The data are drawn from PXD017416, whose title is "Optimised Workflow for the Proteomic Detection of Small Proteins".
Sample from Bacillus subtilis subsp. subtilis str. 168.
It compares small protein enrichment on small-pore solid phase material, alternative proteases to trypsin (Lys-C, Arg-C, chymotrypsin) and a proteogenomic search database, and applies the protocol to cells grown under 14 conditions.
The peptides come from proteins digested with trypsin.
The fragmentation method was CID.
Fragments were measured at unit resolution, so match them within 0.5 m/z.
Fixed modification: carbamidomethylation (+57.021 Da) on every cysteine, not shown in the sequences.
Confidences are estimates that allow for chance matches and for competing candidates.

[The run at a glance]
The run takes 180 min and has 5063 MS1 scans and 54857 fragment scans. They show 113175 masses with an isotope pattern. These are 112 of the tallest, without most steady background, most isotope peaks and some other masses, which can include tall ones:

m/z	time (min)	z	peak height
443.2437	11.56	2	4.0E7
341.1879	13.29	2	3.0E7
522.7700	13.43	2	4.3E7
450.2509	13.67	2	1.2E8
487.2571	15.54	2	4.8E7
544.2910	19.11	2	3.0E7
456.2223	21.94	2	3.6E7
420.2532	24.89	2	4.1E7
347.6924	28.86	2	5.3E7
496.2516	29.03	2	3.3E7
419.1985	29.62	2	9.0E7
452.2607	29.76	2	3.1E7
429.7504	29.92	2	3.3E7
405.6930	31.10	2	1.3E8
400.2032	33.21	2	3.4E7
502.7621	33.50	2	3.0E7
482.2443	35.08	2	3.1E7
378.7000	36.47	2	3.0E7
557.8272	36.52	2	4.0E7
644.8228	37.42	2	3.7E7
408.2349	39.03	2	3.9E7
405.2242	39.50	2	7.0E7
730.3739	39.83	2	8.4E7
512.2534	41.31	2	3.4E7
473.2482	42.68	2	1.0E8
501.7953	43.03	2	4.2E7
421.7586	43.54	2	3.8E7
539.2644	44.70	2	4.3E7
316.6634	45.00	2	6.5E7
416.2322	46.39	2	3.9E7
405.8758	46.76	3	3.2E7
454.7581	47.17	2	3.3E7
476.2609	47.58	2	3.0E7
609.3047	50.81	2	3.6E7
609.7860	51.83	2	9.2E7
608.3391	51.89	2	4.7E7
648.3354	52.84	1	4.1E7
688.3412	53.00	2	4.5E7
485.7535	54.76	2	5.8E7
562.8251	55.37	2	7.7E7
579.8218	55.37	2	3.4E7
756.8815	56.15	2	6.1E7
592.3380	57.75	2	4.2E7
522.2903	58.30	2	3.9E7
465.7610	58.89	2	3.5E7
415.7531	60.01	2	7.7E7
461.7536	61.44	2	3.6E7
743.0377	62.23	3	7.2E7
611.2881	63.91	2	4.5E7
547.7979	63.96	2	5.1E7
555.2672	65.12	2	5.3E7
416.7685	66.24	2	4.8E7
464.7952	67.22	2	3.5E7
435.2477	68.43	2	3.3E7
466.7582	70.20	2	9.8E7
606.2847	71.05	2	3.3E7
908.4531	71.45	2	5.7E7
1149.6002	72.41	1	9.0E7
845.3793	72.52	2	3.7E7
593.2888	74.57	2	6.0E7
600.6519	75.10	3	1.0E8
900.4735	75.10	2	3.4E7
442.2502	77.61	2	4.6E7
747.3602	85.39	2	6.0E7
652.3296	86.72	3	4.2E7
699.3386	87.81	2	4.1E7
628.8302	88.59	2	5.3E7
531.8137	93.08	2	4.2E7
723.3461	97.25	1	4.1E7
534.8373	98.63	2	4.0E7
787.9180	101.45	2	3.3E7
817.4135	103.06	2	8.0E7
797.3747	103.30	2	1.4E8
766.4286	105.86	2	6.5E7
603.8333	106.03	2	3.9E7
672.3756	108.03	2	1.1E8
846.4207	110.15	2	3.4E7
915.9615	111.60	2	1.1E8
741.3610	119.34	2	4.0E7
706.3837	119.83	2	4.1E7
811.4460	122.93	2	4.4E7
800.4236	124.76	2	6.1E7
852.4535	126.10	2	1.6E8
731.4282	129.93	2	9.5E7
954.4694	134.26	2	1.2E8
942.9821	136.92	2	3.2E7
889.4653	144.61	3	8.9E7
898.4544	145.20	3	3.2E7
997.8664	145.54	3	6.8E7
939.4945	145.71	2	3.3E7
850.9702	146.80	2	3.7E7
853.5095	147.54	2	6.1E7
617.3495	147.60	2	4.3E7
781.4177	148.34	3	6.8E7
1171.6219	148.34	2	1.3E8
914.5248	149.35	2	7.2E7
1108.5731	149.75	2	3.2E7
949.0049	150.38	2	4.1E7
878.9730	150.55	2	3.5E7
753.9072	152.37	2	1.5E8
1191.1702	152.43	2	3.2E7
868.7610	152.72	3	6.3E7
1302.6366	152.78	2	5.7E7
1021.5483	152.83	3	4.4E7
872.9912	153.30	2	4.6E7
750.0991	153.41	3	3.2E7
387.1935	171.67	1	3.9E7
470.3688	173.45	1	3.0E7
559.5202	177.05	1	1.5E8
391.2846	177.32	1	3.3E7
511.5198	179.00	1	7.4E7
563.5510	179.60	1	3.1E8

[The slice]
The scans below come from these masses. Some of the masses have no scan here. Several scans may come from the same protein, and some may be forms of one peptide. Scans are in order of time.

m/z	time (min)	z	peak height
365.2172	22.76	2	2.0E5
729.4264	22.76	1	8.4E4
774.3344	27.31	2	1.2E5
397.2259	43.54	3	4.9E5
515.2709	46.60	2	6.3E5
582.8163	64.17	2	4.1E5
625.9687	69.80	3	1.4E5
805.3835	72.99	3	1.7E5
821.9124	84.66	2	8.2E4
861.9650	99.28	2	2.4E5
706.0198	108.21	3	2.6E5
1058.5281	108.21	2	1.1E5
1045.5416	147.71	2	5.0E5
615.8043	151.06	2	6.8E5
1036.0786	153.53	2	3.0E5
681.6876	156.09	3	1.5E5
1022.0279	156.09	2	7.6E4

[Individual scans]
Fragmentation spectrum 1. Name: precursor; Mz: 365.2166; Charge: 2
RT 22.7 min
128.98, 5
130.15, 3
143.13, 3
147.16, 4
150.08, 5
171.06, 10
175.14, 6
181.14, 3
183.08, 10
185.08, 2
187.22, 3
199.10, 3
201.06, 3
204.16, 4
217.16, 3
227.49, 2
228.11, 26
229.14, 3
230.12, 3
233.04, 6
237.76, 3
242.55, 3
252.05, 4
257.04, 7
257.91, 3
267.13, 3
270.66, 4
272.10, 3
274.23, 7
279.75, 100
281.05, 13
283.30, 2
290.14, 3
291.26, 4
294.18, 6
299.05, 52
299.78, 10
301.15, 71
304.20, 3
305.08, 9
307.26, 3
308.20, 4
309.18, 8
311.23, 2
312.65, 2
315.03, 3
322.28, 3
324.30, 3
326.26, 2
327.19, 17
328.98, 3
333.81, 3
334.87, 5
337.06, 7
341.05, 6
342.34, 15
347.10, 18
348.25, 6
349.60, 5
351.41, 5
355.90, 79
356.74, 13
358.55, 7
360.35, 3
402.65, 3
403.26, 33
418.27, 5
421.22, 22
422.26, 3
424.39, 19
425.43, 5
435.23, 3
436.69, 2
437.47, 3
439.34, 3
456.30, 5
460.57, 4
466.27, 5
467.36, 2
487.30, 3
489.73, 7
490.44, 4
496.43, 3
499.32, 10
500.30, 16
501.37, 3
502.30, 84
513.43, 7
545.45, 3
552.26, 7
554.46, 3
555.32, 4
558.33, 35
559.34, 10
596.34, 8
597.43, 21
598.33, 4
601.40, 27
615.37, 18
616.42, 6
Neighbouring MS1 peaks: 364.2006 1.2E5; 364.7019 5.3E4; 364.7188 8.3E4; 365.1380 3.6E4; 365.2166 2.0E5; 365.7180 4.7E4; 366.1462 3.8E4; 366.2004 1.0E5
Putative peptide: GAVVEVR (prob. 0.99)
Protein: Glutamate 5-kinase 1 (proB, P39820)
Explained peaks:
- 175.14: y1
- 228.11: b3
- 274.23: y2
- 301.15: y5(2+)
- 309.18: b4-H2O
- 327.19: b4
- 355.90: precursor-H2O(2+)
- 403.26: y3
- 456.30: b5
- 502.30: y4
- 555.32: b6
- 601.40: y5

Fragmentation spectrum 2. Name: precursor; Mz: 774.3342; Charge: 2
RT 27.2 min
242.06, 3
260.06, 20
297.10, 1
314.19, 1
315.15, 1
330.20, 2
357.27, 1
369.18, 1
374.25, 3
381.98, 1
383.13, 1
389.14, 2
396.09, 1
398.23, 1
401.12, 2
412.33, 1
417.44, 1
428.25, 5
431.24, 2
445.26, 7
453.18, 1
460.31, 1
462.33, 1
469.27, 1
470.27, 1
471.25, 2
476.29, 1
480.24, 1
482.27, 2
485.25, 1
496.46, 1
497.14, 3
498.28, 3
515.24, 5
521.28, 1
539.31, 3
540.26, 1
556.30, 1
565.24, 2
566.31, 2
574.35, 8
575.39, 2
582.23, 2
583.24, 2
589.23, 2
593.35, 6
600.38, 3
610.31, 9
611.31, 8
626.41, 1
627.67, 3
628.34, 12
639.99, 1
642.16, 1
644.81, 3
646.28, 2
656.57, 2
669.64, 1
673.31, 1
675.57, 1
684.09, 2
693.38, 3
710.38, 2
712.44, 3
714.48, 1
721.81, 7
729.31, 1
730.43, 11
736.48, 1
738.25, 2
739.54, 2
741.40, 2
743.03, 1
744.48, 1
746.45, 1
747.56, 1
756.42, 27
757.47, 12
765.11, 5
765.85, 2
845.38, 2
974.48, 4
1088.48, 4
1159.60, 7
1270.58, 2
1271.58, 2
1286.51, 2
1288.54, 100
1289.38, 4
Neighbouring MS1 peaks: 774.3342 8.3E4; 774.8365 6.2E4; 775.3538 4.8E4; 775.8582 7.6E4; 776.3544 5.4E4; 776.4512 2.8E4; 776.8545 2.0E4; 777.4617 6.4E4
Putative peptide: YLHTSQDENAEPGS (prob. 0.99)
Protein: Probable transcription regulator ArfM (arfM, P46910)
Explained peaks:
- 242.06: y3-H2O
- 260.06: y3
- 389.14: y4
- 497.14: b4-H2O
- 515.24: b4
- 574.35: y6 or a5
- 644.81: b11(2+)
- 712.44: b6-H2O
- 721.81: b13(2+)
- 730.43: b6
- 974.48: b8
- 1088.48: b9
- 1159.60: b10
- 1288.54: b11
- 1289.38: b11+i

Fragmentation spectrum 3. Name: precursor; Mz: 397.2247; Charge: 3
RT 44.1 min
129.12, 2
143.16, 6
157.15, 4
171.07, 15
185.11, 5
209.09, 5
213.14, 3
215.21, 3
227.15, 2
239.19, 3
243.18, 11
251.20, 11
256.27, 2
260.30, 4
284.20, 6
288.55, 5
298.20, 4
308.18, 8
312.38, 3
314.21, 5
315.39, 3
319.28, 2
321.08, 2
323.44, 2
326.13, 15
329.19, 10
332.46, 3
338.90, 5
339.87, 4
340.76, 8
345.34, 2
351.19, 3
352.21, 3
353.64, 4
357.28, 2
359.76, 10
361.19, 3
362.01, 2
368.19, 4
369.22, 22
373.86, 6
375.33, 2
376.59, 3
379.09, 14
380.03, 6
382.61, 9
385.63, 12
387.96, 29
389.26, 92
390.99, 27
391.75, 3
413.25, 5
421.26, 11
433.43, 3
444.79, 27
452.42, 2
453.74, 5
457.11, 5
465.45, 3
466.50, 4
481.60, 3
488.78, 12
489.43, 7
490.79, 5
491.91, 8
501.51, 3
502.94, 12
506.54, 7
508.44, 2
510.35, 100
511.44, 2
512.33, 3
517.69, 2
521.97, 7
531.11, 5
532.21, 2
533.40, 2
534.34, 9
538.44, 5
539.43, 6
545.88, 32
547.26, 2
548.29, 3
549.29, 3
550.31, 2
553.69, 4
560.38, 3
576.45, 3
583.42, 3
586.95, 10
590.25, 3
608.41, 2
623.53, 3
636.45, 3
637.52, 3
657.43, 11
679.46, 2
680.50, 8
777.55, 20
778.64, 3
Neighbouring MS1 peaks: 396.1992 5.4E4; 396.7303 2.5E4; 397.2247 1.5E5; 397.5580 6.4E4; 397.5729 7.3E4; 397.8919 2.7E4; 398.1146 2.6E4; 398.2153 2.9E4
Putative peptide: VAIEPPADHIK (prob. 0.99)
Protein: Uncharacterized protein YdcI (ydcI, O31489)
Explained peaks:
- 171.07: b2
- 243.18: y2-NH3
- 260.30: y2
- 284.20: b3
- 389.26: y7(2+)
- 413.25: b4
- 444.79: y8-H2O(2+)
- 510.35: b5 or y9(2+)
- 512.33: y4
- 545.88: y10(2+)
- 583.42: y5
- 680.50: y6
- 777.55: y7
- 778.64: y7+i

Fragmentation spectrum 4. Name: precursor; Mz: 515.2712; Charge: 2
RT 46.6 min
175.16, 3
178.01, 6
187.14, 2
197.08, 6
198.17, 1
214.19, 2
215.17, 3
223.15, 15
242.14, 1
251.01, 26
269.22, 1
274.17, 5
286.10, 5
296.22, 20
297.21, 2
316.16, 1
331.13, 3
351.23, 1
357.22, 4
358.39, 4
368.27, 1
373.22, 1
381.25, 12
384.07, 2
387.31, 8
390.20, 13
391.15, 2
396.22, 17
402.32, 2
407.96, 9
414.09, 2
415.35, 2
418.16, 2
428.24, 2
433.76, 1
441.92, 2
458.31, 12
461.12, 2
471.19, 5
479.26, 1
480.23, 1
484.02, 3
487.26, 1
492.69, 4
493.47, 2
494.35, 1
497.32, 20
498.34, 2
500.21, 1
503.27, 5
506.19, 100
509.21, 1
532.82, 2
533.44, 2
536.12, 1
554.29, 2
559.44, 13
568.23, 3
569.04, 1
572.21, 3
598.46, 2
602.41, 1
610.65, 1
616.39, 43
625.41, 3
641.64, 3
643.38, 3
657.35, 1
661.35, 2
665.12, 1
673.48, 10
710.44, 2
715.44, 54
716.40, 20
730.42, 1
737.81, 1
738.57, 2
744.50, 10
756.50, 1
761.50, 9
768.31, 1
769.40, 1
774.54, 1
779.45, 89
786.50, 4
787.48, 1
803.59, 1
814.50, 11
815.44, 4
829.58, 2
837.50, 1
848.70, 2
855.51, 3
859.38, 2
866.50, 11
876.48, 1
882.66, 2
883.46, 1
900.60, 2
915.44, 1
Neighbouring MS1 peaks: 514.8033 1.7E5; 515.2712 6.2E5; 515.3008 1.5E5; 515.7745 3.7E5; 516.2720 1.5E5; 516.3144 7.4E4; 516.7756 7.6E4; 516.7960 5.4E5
Putative peptide: YSYGTAIVR (prob. 0.99)
Protein: Probable ABC transporter extracellular-binding protein YckB (yckB, P42400)
Explained peaks:
- 175.16: y1
- 223.15: a2
- 251.01: b2
- 274.17: y2
- 381.25: y7-H2O(2+)
- 387.31: y3
- 390.20: y7(2+)
- 396.22: b3-H2O
- 414.09: b3
- 458.31: y4
- 471.19: b4
- 506.19: precursor-H2O(2+)
- 554.29: b5-H2O
- 559.44: y5
- 572.21: b5
- 616.39: y6
- 643.38: b6
- 761.50: y7-H2O
- 779.45: y7
- 855.51: b8
- 866.50: y8

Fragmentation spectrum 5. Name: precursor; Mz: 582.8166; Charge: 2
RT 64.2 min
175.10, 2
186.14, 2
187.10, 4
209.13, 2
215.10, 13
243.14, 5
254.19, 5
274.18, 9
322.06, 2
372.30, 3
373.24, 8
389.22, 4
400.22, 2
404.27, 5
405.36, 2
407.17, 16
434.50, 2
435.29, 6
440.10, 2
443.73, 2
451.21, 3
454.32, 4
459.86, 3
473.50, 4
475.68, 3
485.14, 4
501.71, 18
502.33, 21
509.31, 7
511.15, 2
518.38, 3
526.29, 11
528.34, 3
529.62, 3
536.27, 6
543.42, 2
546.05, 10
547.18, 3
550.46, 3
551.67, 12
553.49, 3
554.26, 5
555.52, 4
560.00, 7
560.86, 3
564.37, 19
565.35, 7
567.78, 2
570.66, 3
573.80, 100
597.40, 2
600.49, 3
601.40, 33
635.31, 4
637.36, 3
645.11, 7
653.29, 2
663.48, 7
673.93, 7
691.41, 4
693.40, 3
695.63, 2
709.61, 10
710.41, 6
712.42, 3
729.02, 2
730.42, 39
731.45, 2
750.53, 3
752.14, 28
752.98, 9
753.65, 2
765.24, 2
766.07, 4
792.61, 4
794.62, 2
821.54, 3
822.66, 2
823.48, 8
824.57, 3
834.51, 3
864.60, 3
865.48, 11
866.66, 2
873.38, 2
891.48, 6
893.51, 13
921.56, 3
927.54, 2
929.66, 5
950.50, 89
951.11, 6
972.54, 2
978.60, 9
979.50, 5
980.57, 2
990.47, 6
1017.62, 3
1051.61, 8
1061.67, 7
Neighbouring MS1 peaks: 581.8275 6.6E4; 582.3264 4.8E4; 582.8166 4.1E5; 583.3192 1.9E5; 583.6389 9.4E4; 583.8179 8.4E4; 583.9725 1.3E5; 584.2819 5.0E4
Putative peptide: LTGYEVEVVR (prob. 0.99)
Protein: Probable ABC transporter extracellular-binding protein YckB (yckB, P42400)
Explained peaks:
- 175.10: y1
- 187.10: a2
- 215.10: b2
- 254.19: b3-H2O
- 274.18: y2
- 373.24: y3
- 407.17: a4
- 435.29: b4
- 502.33: y4
- 526.29: y9(2+)
- 564.37: b5
- 565.35: b5+i
- 573.80: precursor-H2O(2+)
- 601.40: y5
- 712.42: y6-H2O
- 730.42: y6
- 731.45: y6+i
- 891.48: b8
- 893.51: y7
- 950.50: y8
- 972.54: b9-H2O
- 990.47: b9
- 1051.61: y9

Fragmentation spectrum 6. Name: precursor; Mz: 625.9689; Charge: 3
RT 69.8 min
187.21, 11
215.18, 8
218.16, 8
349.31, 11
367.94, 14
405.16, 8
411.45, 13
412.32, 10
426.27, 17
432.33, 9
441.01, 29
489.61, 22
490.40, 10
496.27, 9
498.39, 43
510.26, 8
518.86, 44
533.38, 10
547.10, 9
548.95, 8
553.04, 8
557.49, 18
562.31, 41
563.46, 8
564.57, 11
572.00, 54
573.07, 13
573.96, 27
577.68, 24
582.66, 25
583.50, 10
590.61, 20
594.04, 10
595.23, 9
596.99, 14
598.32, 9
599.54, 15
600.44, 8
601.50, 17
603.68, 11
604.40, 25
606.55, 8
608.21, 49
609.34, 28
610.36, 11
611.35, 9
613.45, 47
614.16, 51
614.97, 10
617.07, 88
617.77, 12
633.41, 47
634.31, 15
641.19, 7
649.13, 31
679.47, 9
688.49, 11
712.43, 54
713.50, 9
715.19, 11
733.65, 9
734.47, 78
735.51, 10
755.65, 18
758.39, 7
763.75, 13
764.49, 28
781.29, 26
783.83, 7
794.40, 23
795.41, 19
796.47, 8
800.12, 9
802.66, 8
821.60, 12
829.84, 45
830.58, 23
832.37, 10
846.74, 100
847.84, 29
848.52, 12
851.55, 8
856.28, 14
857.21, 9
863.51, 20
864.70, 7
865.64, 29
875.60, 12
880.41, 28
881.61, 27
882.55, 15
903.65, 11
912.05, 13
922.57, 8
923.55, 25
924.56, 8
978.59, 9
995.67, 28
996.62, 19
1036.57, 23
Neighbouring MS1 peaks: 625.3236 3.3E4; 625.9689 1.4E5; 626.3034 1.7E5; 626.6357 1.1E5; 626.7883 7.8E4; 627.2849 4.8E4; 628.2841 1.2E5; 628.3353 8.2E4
Putative peptide: STSHVEAPADFTANVMAK (prob. 0.99)
Protein: Anti-sigma-W factor RsiW (rsiW, Q45588)
Explained peaks:
- 218.16: y2
- 349.31: y3
- 405.16: b8(2+)
- 441.01: b9(2+)
- 498.39: b10(2+)
- 562.31: y5
- 563.46: y5+i
- 572.00: b11(2+)
- 613.45: b12-H2O(2+) or a6
- 633.41: y6
- 634.31: y6+i
- 641.19: b6
- 649.13: b13-H2O(2+)
- 712.43: b7
- 713.50: b7+i
- 715.19: b14(2+)
- 734.47: y7
- 735.51: y7+i
- 764.49: b15(2+)
- 829.84: b16(2+)
- 865.64: b17(2+)
- 880.41: b9

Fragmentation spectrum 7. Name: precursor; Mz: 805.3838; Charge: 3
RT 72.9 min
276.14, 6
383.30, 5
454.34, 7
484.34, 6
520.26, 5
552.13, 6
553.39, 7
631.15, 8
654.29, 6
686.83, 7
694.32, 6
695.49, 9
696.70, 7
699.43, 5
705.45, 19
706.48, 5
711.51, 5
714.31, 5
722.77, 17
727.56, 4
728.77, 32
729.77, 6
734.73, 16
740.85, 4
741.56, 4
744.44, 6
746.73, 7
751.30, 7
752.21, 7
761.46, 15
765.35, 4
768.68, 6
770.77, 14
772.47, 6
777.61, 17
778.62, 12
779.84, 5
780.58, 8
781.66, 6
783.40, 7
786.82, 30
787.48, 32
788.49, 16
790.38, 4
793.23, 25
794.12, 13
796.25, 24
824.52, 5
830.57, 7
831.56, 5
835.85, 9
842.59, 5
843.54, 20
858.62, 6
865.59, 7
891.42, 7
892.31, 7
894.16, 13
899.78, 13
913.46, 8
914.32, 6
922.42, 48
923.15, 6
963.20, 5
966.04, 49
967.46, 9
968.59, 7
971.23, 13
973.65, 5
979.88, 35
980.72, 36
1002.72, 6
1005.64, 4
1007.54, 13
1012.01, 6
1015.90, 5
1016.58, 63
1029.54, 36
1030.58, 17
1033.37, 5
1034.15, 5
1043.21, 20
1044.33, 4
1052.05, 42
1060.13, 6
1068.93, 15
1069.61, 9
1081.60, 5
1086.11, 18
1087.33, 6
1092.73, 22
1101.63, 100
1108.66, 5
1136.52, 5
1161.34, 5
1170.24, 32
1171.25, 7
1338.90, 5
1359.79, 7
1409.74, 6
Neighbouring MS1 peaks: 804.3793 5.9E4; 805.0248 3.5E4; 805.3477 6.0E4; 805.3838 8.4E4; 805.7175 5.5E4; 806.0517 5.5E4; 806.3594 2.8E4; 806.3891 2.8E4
Putative peptide: IVVATSGTLYPTSYHDTDSGSDK (prob. 0.99)
Protein: Probable ABC transporter extracellular-binding protein YckB (yckB, P42400)
Explained peaks:
- 383.30: b4
- 484.34: b5
- 553.39: b6-H2O
- 705.45: y13(2+)
- 734.73: y21(3+)
- 786.82: y14(2+)
- 796.25: b15(2+)
- 842.59: b9
- 843.54: y15(2+)
- 894.16: y16(2+)
- 913.46: y17-H2O(2+)
- 922.42: y17(2+)
- 966.04: y18(2+)
- 1005.64: b10
- 1007.54: y19-H2O(2+)
- 1016.58: y19(2+)
- 1043.21: y20-H2O(2+)
- 1052.05: y20(2+)
- 1092.73: y21-H2O(2+)
- 1101.63: y21(2+)

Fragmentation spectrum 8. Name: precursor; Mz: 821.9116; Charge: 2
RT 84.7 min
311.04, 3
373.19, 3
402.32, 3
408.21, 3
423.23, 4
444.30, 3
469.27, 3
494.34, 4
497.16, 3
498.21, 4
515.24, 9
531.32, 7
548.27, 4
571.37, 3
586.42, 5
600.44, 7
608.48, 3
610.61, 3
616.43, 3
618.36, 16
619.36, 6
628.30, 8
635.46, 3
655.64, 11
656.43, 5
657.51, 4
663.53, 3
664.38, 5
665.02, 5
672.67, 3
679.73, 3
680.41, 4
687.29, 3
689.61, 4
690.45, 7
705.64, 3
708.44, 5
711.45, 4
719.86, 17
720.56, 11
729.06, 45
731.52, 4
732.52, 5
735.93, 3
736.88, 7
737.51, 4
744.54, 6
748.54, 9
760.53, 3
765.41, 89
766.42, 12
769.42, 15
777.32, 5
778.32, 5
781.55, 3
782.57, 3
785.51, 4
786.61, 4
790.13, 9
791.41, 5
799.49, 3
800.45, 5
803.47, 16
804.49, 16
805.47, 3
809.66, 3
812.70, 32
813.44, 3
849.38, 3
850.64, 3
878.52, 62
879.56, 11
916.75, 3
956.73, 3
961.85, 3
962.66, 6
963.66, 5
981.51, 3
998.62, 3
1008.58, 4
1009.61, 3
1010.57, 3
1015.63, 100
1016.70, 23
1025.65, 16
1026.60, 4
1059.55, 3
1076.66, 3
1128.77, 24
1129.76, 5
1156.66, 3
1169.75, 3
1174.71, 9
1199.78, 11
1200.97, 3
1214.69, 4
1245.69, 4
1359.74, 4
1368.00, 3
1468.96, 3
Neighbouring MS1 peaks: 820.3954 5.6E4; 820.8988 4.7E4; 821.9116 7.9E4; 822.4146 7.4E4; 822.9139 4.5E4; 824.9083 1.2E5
Putative peptide: ADEQAIHIFSENLR (prob. 0.99)
Protein: Uncharacterized protein YdcI (ydcI, O31489)
Explained peaks:
- 402.32: y3
- 444.30: b4
- 497.16: b5-H2O
- 498.21: b5-NH3
- 515.24: b5
- 531.32: y4
- 618.36: y5
- 619.36: y5+i
- 628.30: b6
- 655.64: y11-H2O(2+)
- 719.86: y12-H2O(2+)
- 729.06: y12(2+)
- 765.41: y6 or b7
- 812.70: precursor-H2O(2+)
- 878.52: y7
- 879.56: y7+i
- 998.62: y8-NH3
- 1008.58: b9-NH3
- 1009.61: b9-NH3+i
- 1015.63: y8
- 1016.70: y8+i
- 1025.65: b9
- 1026.60: b9+i
- 1128.77: y9
- 1129.76: y9+i
- 1199.78: y10
- 1200.97: y10+i

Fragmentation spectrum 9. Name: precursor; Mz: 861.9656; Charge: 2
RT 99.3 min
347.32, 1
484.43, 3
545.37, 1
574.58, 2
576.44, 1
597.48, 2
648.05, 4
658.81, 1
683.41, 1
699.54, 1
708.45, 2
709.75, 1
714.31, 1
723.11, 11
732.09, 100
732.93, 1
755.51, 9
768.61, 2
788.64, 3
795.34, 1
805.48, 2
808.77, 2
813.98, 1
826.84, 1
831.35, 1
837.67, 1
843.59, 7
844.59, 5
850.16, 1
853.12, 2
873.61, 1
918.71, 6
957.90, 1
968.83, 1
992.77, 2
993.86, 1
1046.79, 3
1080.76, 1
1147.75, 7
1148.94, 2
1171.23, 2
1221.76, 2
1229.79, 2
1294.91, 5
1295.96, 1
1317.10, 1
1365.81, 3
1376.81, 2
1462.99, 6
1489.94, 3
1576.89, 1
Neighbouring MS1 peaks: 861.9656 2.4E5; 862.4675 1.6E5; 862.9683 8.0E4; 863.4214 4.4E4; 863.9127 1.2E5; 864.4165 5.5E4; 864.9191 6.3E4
Putative peptide: FLPAFTQYGTLHLSK (prob. 0.99)
Protein: Uncharacterized NAD(P)H oxidoreductase YrkL (yrkL, P54439)
Explained peaks:
- 347.32: y3
- 484.43: y4
- 597.48: y5
- 648.05: y11(2+)
- 723.11: y13-H2O(2+)
- 732.09: y13(2+)
- 755.51: y7
- 805.48: b7
- 918.71: y8
- 1046.79: y9
- 1147.75: y10
- 1148.94: y10+i
- 1294.91: y11
- 1295.96: y11+i
- 1365.81: y12
- 1376.81: b12
- 1462.99: y13
- 1489.94: b13

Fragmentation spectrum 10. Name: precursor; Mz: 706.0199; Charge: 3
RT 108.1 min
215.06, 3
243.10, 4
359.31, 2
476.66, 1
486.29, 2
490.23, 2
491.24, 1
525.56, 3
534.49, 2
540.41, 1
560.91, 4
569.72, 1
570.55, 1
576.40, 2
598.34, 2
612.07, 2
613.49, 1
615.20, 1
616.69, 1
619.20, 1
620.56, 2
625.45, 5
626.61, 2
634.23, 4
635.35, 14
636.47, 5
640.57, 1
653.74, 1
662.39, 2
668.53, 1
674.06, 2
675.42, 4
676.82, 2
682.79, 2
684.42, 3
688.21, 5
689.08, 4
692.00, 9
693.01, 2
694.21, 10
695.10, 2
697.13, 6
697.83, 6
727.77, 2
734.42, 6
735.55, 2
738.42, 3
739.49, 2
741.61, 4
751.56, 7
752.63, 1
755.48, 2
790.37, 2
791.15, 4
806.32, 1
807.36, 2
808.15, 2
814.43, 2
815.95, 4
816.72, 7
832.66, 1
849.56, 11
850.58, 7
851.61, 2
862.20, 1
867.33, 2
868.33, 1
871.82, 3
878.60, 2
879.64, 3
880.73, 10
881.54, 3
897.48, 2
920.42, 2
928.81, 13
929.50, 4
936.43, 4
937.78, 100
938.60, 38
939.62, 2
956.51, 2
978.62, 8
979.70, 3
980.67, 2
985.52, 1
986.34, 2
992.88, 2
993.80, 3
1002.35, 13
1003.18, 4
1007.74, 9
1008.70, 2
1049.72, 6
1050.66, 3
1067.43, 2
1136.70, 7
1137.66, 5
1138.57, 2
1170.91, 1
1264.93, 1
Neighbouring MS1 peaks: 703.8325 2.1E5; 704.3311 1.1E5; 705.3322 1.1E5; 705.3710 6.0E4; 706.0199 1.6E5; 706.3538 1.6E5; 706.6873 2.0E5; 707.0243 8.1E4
Putative peptide: LENEEDHLSAEDVYLLVK (prob. 0.99)
Protein: Ferric uptake regulation protein (fur, P54574)
Explained peaks:
- 243.10: b2
- 486.29: b4
- 534.49: b9(2+)
- 634.23: b11(2+)
- 635.35: y5
- 636.47: y5+i
- 692.00: b12(2+)
- 694.21: y12(2+)
- 734.42: y6
- 735.55: y6+i
- 741.61: b13(2+)
- 751.56: y13(2+)
- 815.95: y14(2+)
- 849.56: y7
- 850.58: y7+i
- 879.64: b15(2+)
- 880.73: y15(2+)
- 928.81: y16-H2O(2+) or y16-NH3(2+)
- 937.78: y16(2+)
- 978.62: y8
- 979.70: y8+i
- 1002.35: y17(2+)
- 1049.72: y9
- 1050.66: y9+i
- 1067.43: b9
- 1136.70: y10
- 1137.66: y10+i

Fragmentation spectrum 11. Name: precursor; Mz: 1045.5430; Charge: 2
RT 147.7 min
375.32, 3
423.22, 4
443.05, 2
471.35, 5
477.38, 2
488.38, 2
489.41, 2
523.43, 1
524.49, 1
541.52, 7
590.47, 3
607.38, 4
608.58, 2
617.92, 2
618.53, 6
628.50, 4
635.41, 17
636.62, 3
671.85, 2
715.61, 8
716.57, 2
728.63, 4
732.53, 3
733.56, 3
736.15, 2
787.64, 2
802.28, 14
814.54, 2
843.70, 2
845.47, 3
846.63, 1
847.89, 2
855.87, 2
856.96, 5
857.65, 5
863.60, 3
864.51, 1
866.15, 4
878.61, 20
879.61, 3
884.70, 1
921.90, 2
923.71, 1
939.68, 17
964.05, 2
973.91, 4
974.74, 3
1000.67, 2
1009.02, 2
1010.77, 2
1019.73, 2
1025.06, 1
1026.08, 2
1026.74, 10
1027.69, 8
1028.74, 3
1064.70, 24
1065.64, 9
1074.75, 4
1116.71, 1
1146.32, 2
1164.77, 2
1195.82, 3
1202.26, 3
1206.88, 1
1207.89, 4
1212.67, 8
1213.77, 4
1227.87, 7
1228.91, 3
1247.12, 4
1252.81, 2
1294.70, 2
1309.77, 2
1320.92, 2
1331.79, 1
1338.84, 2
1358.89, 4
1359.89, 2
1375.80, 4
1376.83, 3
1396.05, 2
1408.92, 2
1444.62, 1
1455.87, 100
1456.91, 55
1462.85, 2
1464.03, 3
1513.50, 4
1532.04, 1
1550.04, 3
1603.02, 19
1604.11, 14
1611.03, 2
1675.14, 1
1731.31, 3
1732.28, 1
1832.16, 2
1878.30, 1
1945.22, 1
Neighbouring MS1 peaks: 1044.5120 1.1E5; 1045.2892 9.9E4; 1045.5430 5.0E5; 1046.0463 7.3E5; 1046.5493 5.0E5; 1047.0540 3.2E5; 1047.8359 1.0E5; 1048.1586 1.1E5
Putative peptide: IVFQFPMYWYSSPALLK (prob. 0.99)
Protein: Uncharacterized NAD(P)H oxidoreductase YrkL (yrkL, P54439)
Explained peaks:
- 471.35: b4-NH3
- 488.38: b4
- 541.52: y5
- 618.53: b5-NH3
- 628.50: y6
- 635.41: b5
- 728.63: y12(2+)
- 732.53: b6
- 802.28: y13(2+)
- 845.47: b7-H2O
- 863.60: b7
- 864.51: b7+i
- 866.15: y14(2+)
- 878.61: y8
- 879.61: y8+i
- 939.68: y15(2+)
- 1026.74: b8
- 1027.69: b8+i
- 1064.70: y9
- 1065.64: y9+i
- 1195.82: b9-NH3
- 1212.67: b9
- 1213.77: b9+i
- 1227.87: y10
- 1228.91: y10+i
- 1375.80: b10
- 1376.83: b10+i
- 1455.87: y12
- 1456.91: y12+i
- 1462.85: b11
- 1464.03: b11+i
- 1603.02: y13
- 1604.11: y13+i

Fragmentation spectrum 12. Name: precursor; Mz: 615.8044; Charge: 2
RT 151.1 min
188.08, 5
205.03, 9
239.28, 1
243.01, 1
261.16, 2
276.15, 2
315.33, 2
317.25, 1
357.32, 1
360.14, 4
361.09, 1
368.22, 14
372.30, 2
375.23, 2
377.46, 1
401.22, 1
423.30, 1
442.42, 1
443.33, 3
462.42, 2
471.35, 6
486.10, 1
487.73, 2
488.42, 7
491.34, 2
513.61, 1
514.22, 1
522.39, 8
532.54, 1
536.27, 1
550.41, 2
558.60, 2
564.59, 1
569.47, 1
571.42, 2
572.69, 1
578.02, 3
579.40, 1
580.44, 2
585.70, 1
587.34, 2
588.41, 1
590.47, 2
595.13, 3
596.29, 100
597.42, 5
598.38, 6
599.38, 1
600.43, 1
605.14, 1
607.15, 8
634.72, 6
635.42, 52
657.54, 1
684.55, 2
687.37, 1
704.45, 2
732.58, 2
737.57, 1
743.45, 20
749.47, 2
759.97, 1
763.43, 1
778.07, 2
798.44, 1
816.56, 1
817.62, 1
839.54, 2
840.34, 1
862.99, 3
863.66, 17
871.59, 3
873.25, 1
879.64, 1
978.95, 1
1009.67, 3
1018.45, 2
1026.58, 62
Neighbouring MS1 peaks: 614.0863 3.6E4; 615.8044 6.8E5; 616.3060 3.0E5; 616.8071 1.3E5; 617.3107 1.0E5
Relative to scan 11, the neutral mass is about 859.48 Da lighter. The peaks in common include that scan's b4, b5, b6, b7 and b8. Shifted by that mass: scan 11's y9 to 205.03 (y1 here), y10 to 368.22 (y2 here), y12 to 596.29 (y4 here), y13 to 743.45 (y5 here).
Putative peptide: IVFQFPMYW (prob. 0.99)
Protein: Uncharacterized NAD(P)H oxidoreductase YrkL (yrkL, P54439)
Explained peaks:
- 188.08: y1-NH3
- 205.03: y1
- 360.14: b3
- 361.09: b3+i
- 368.22: y2
- 471.35: b4-NH3
- 488.42: b4
- 596.29: y4
- 597.42: y4+i
- 635.42: b5
- 704.45: a6
- 732.58: b6
- 743.45: y5
- 863.66: b7
- 871.59: y6
- 1009.67: b8-NH3
- 1026.58: b8

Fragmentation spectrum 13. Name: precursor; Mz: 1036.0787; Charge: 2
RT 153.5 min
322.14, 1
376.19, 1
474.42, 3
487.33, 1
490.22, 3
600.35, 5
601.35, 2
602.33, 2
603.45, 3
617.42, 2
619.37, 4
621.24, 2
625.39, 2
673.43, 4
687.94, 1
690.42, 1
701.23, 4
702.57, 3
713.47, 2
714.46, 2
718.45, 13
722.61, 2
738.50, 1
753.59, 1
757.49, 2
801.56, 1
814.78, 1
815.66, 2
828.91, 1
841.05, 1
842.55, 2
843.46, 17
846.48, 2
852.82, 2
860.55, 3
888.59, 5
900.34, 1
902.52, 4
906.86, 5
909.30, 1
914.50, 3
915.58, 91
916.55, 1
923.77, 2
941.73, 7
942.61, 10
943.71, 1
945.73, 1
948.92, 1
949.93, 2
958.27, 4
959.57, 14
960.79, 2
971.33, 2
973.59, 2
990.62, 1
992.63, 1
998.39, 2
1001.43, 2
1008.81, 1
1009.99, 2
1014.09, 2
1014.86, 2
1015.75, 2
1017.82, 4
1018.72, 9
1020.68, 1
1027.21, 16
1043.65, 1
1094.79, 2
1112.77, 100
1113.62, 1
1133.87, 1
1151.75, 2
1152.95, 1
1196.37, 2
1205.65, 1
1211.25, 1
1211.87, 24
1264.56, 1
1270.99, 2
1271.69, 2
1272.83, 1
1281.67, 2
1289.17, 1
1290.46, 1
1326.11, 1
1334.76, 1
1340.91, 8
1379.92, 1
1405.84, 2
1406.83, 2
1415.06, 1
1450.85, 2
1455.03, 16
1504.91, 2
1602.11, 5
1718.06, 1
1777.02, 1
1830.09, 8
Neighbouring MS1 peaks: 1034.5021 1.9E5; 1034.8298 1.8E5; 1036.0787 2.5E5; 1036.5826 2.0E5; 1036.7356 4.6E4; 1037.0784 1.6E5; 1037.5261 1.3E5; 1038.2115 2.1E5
Putative peptide: QLPMFNEVPLSIVETLLK (prob. 0.99)
Protein: Probable transcription regulator ArfM (arfM, P46910)
Explained peaks:
- 474.42: y4
- 600.35: b5-NH3
- 601.35: b5-NH3+i
- 603.45: y5
- 702.57: y6
- 842.55: b7-H2O
- 843.46: b7-NH3
- 860.55: b7
- 902.52: y8
- 915.58: y16(2+)
- 941.73: b8-H2O
- 942.61: b8-NH3
- 943.71: b8-NH3+i
- 959.57: b8
- 1027.21: precursor-H2O(2+)
- 1094.79: y10-H2O
- 1112.77: y10
- 1113.62: y10+i
- 1211.87: y11
- 1340.91: y12
- 1455.03: y13
- 1602.11: y14
- 1830.09: y16

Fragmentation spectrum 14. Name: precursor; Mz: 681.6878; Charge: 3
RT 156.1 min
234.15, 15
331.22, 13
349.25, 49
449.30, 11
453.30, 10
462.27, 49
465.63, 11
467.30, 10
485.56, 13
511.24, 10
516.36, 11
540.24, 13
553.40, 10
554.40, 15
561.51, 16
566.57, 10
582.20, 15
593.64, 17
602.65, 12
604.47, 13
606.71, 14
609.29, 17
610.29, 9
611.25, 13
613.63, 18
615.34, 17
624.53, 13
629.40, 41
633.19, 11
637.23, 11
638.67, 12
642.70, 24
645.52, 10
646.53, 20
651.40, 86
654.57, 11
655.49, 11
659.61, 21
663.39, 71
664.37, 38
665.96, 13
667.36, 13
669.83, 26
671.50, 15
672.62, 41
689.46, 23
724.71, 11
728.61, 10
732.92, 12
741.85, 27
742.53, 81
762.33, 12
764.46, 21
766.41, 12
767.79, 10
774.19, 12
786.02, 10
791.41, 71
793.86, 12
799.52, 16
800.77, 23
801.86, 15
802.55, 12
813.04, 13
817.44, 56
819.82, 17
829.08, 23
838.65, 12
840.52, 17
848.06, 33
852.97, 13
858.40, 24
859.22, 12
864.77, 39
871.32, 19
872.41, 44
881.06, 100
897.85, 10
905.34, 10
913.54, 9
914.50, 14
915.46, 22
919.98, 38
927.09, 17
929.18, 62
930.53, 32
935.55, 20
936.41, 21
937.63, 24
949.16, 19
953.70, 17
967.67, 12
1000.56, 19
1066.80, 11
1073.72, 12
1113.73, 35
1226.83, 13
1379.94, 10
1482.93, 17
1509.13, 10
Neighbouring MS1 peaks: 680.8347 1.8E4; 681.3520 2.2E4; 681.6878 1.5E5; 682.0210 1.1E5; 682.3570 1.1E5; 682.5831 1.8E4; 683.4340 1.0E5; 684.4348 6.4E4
Putative peptide: GEEAELIEEIIQQVLDSK (prob. 0.99)
Protein: DNA mismatch repair protein MutL (mutL, P49850)
Explained peaks:
- 234.15: y2
- 331.22: y3-H2O
- 349.25: y3
- 462.27: y4
- 516.36: b5
- 561.51: y5
- 611.25: b6-H2O
- 629.40: b6
- 651.40: y11(2+)
- 689.46: y6
- 741.85: b13(2+)
- 742.53: b7
- 764.46: y13(2+)
- 791.41: b14(2+)
- 799.52: y7-H2O
- 817.44: y7
- 829.08: y14(2+)
- 848.06: b15(2+)
- 864.77: y15(2+)
- 871.32: b8
- 913.54: y8-NH3
- 929.18: y16(2+)
- 930.53: y8
- 949.16: b17(2+)
- 1000.56: b9
- 1113.73: b10
- 1226.83: b11
- 1482.93: b13

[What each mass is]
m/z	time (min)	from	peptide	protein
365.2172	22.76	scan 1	GAVVEVR	proB
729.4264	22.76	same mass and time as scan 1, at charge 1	GAVVEVR	proB
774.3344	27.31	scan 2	YLHTSQDENAEPGS	arfM
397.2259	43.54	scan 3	VAIEPPADHIK	ydcI
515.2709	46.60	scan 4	YSYGTAIVR	yckB
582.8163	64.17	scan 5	LTGYEVEVVR	yckB
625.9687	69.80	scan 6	STSHVEAPADFTANVMAK	rsiW
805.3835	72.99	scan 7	IVVATSGTLYPTSYHDTDSGSDK	yckB
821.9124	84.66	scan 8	ADEQAIHIFSENLR	ydcI
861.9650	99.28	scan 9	FLPAFTQYGTLHLSK	yrkL
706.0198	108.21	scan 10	LENEEDHLSAEDVYLLVK	fur
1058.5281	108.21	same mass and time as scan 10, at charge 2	LENEEDHLSAEDVYLLVK	fur
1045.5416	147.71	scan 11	IVFQFPMYWYSSPALLK	yrkL
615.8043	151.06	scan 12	IVFQFPMYW	yrkL
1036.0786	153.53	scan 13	QLPMFNEVPLSIVETLLK	arfM
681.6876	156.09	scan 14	GEEAELIEEIIQQVLDSK	mutL
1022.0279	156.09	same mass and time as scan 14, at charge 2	GEEAELIEEIIQQVLDSK	mutL

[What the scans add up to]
- Scans 2 and 13: 2 peptides of Probable transcription regulator ArfM (arfM, P46910). These scans cover residues 12-29 and 145-158 of its 158 residues.
- Scans 3 and 8: 2 peptides of Uncharacterized protein YdcI (ydcI, O31489). These scans cover residues 240-250 and 297-310 of its 719 residues.
- Scans 4, 5 and 7: 3 peptides of Probable ABC transporter extracellular-binding protein YckB (yckB, P42400). These scans cover residues 47-79 and 133-141 of its 287 residues.
- Scans 9, 11 and 12: 3 peptides of Uncharacterized NAD(P)H oxidoreductase YrkL (yrkL, P54439). These scans cover residues 60-76 and 142-156 of its 174 residues.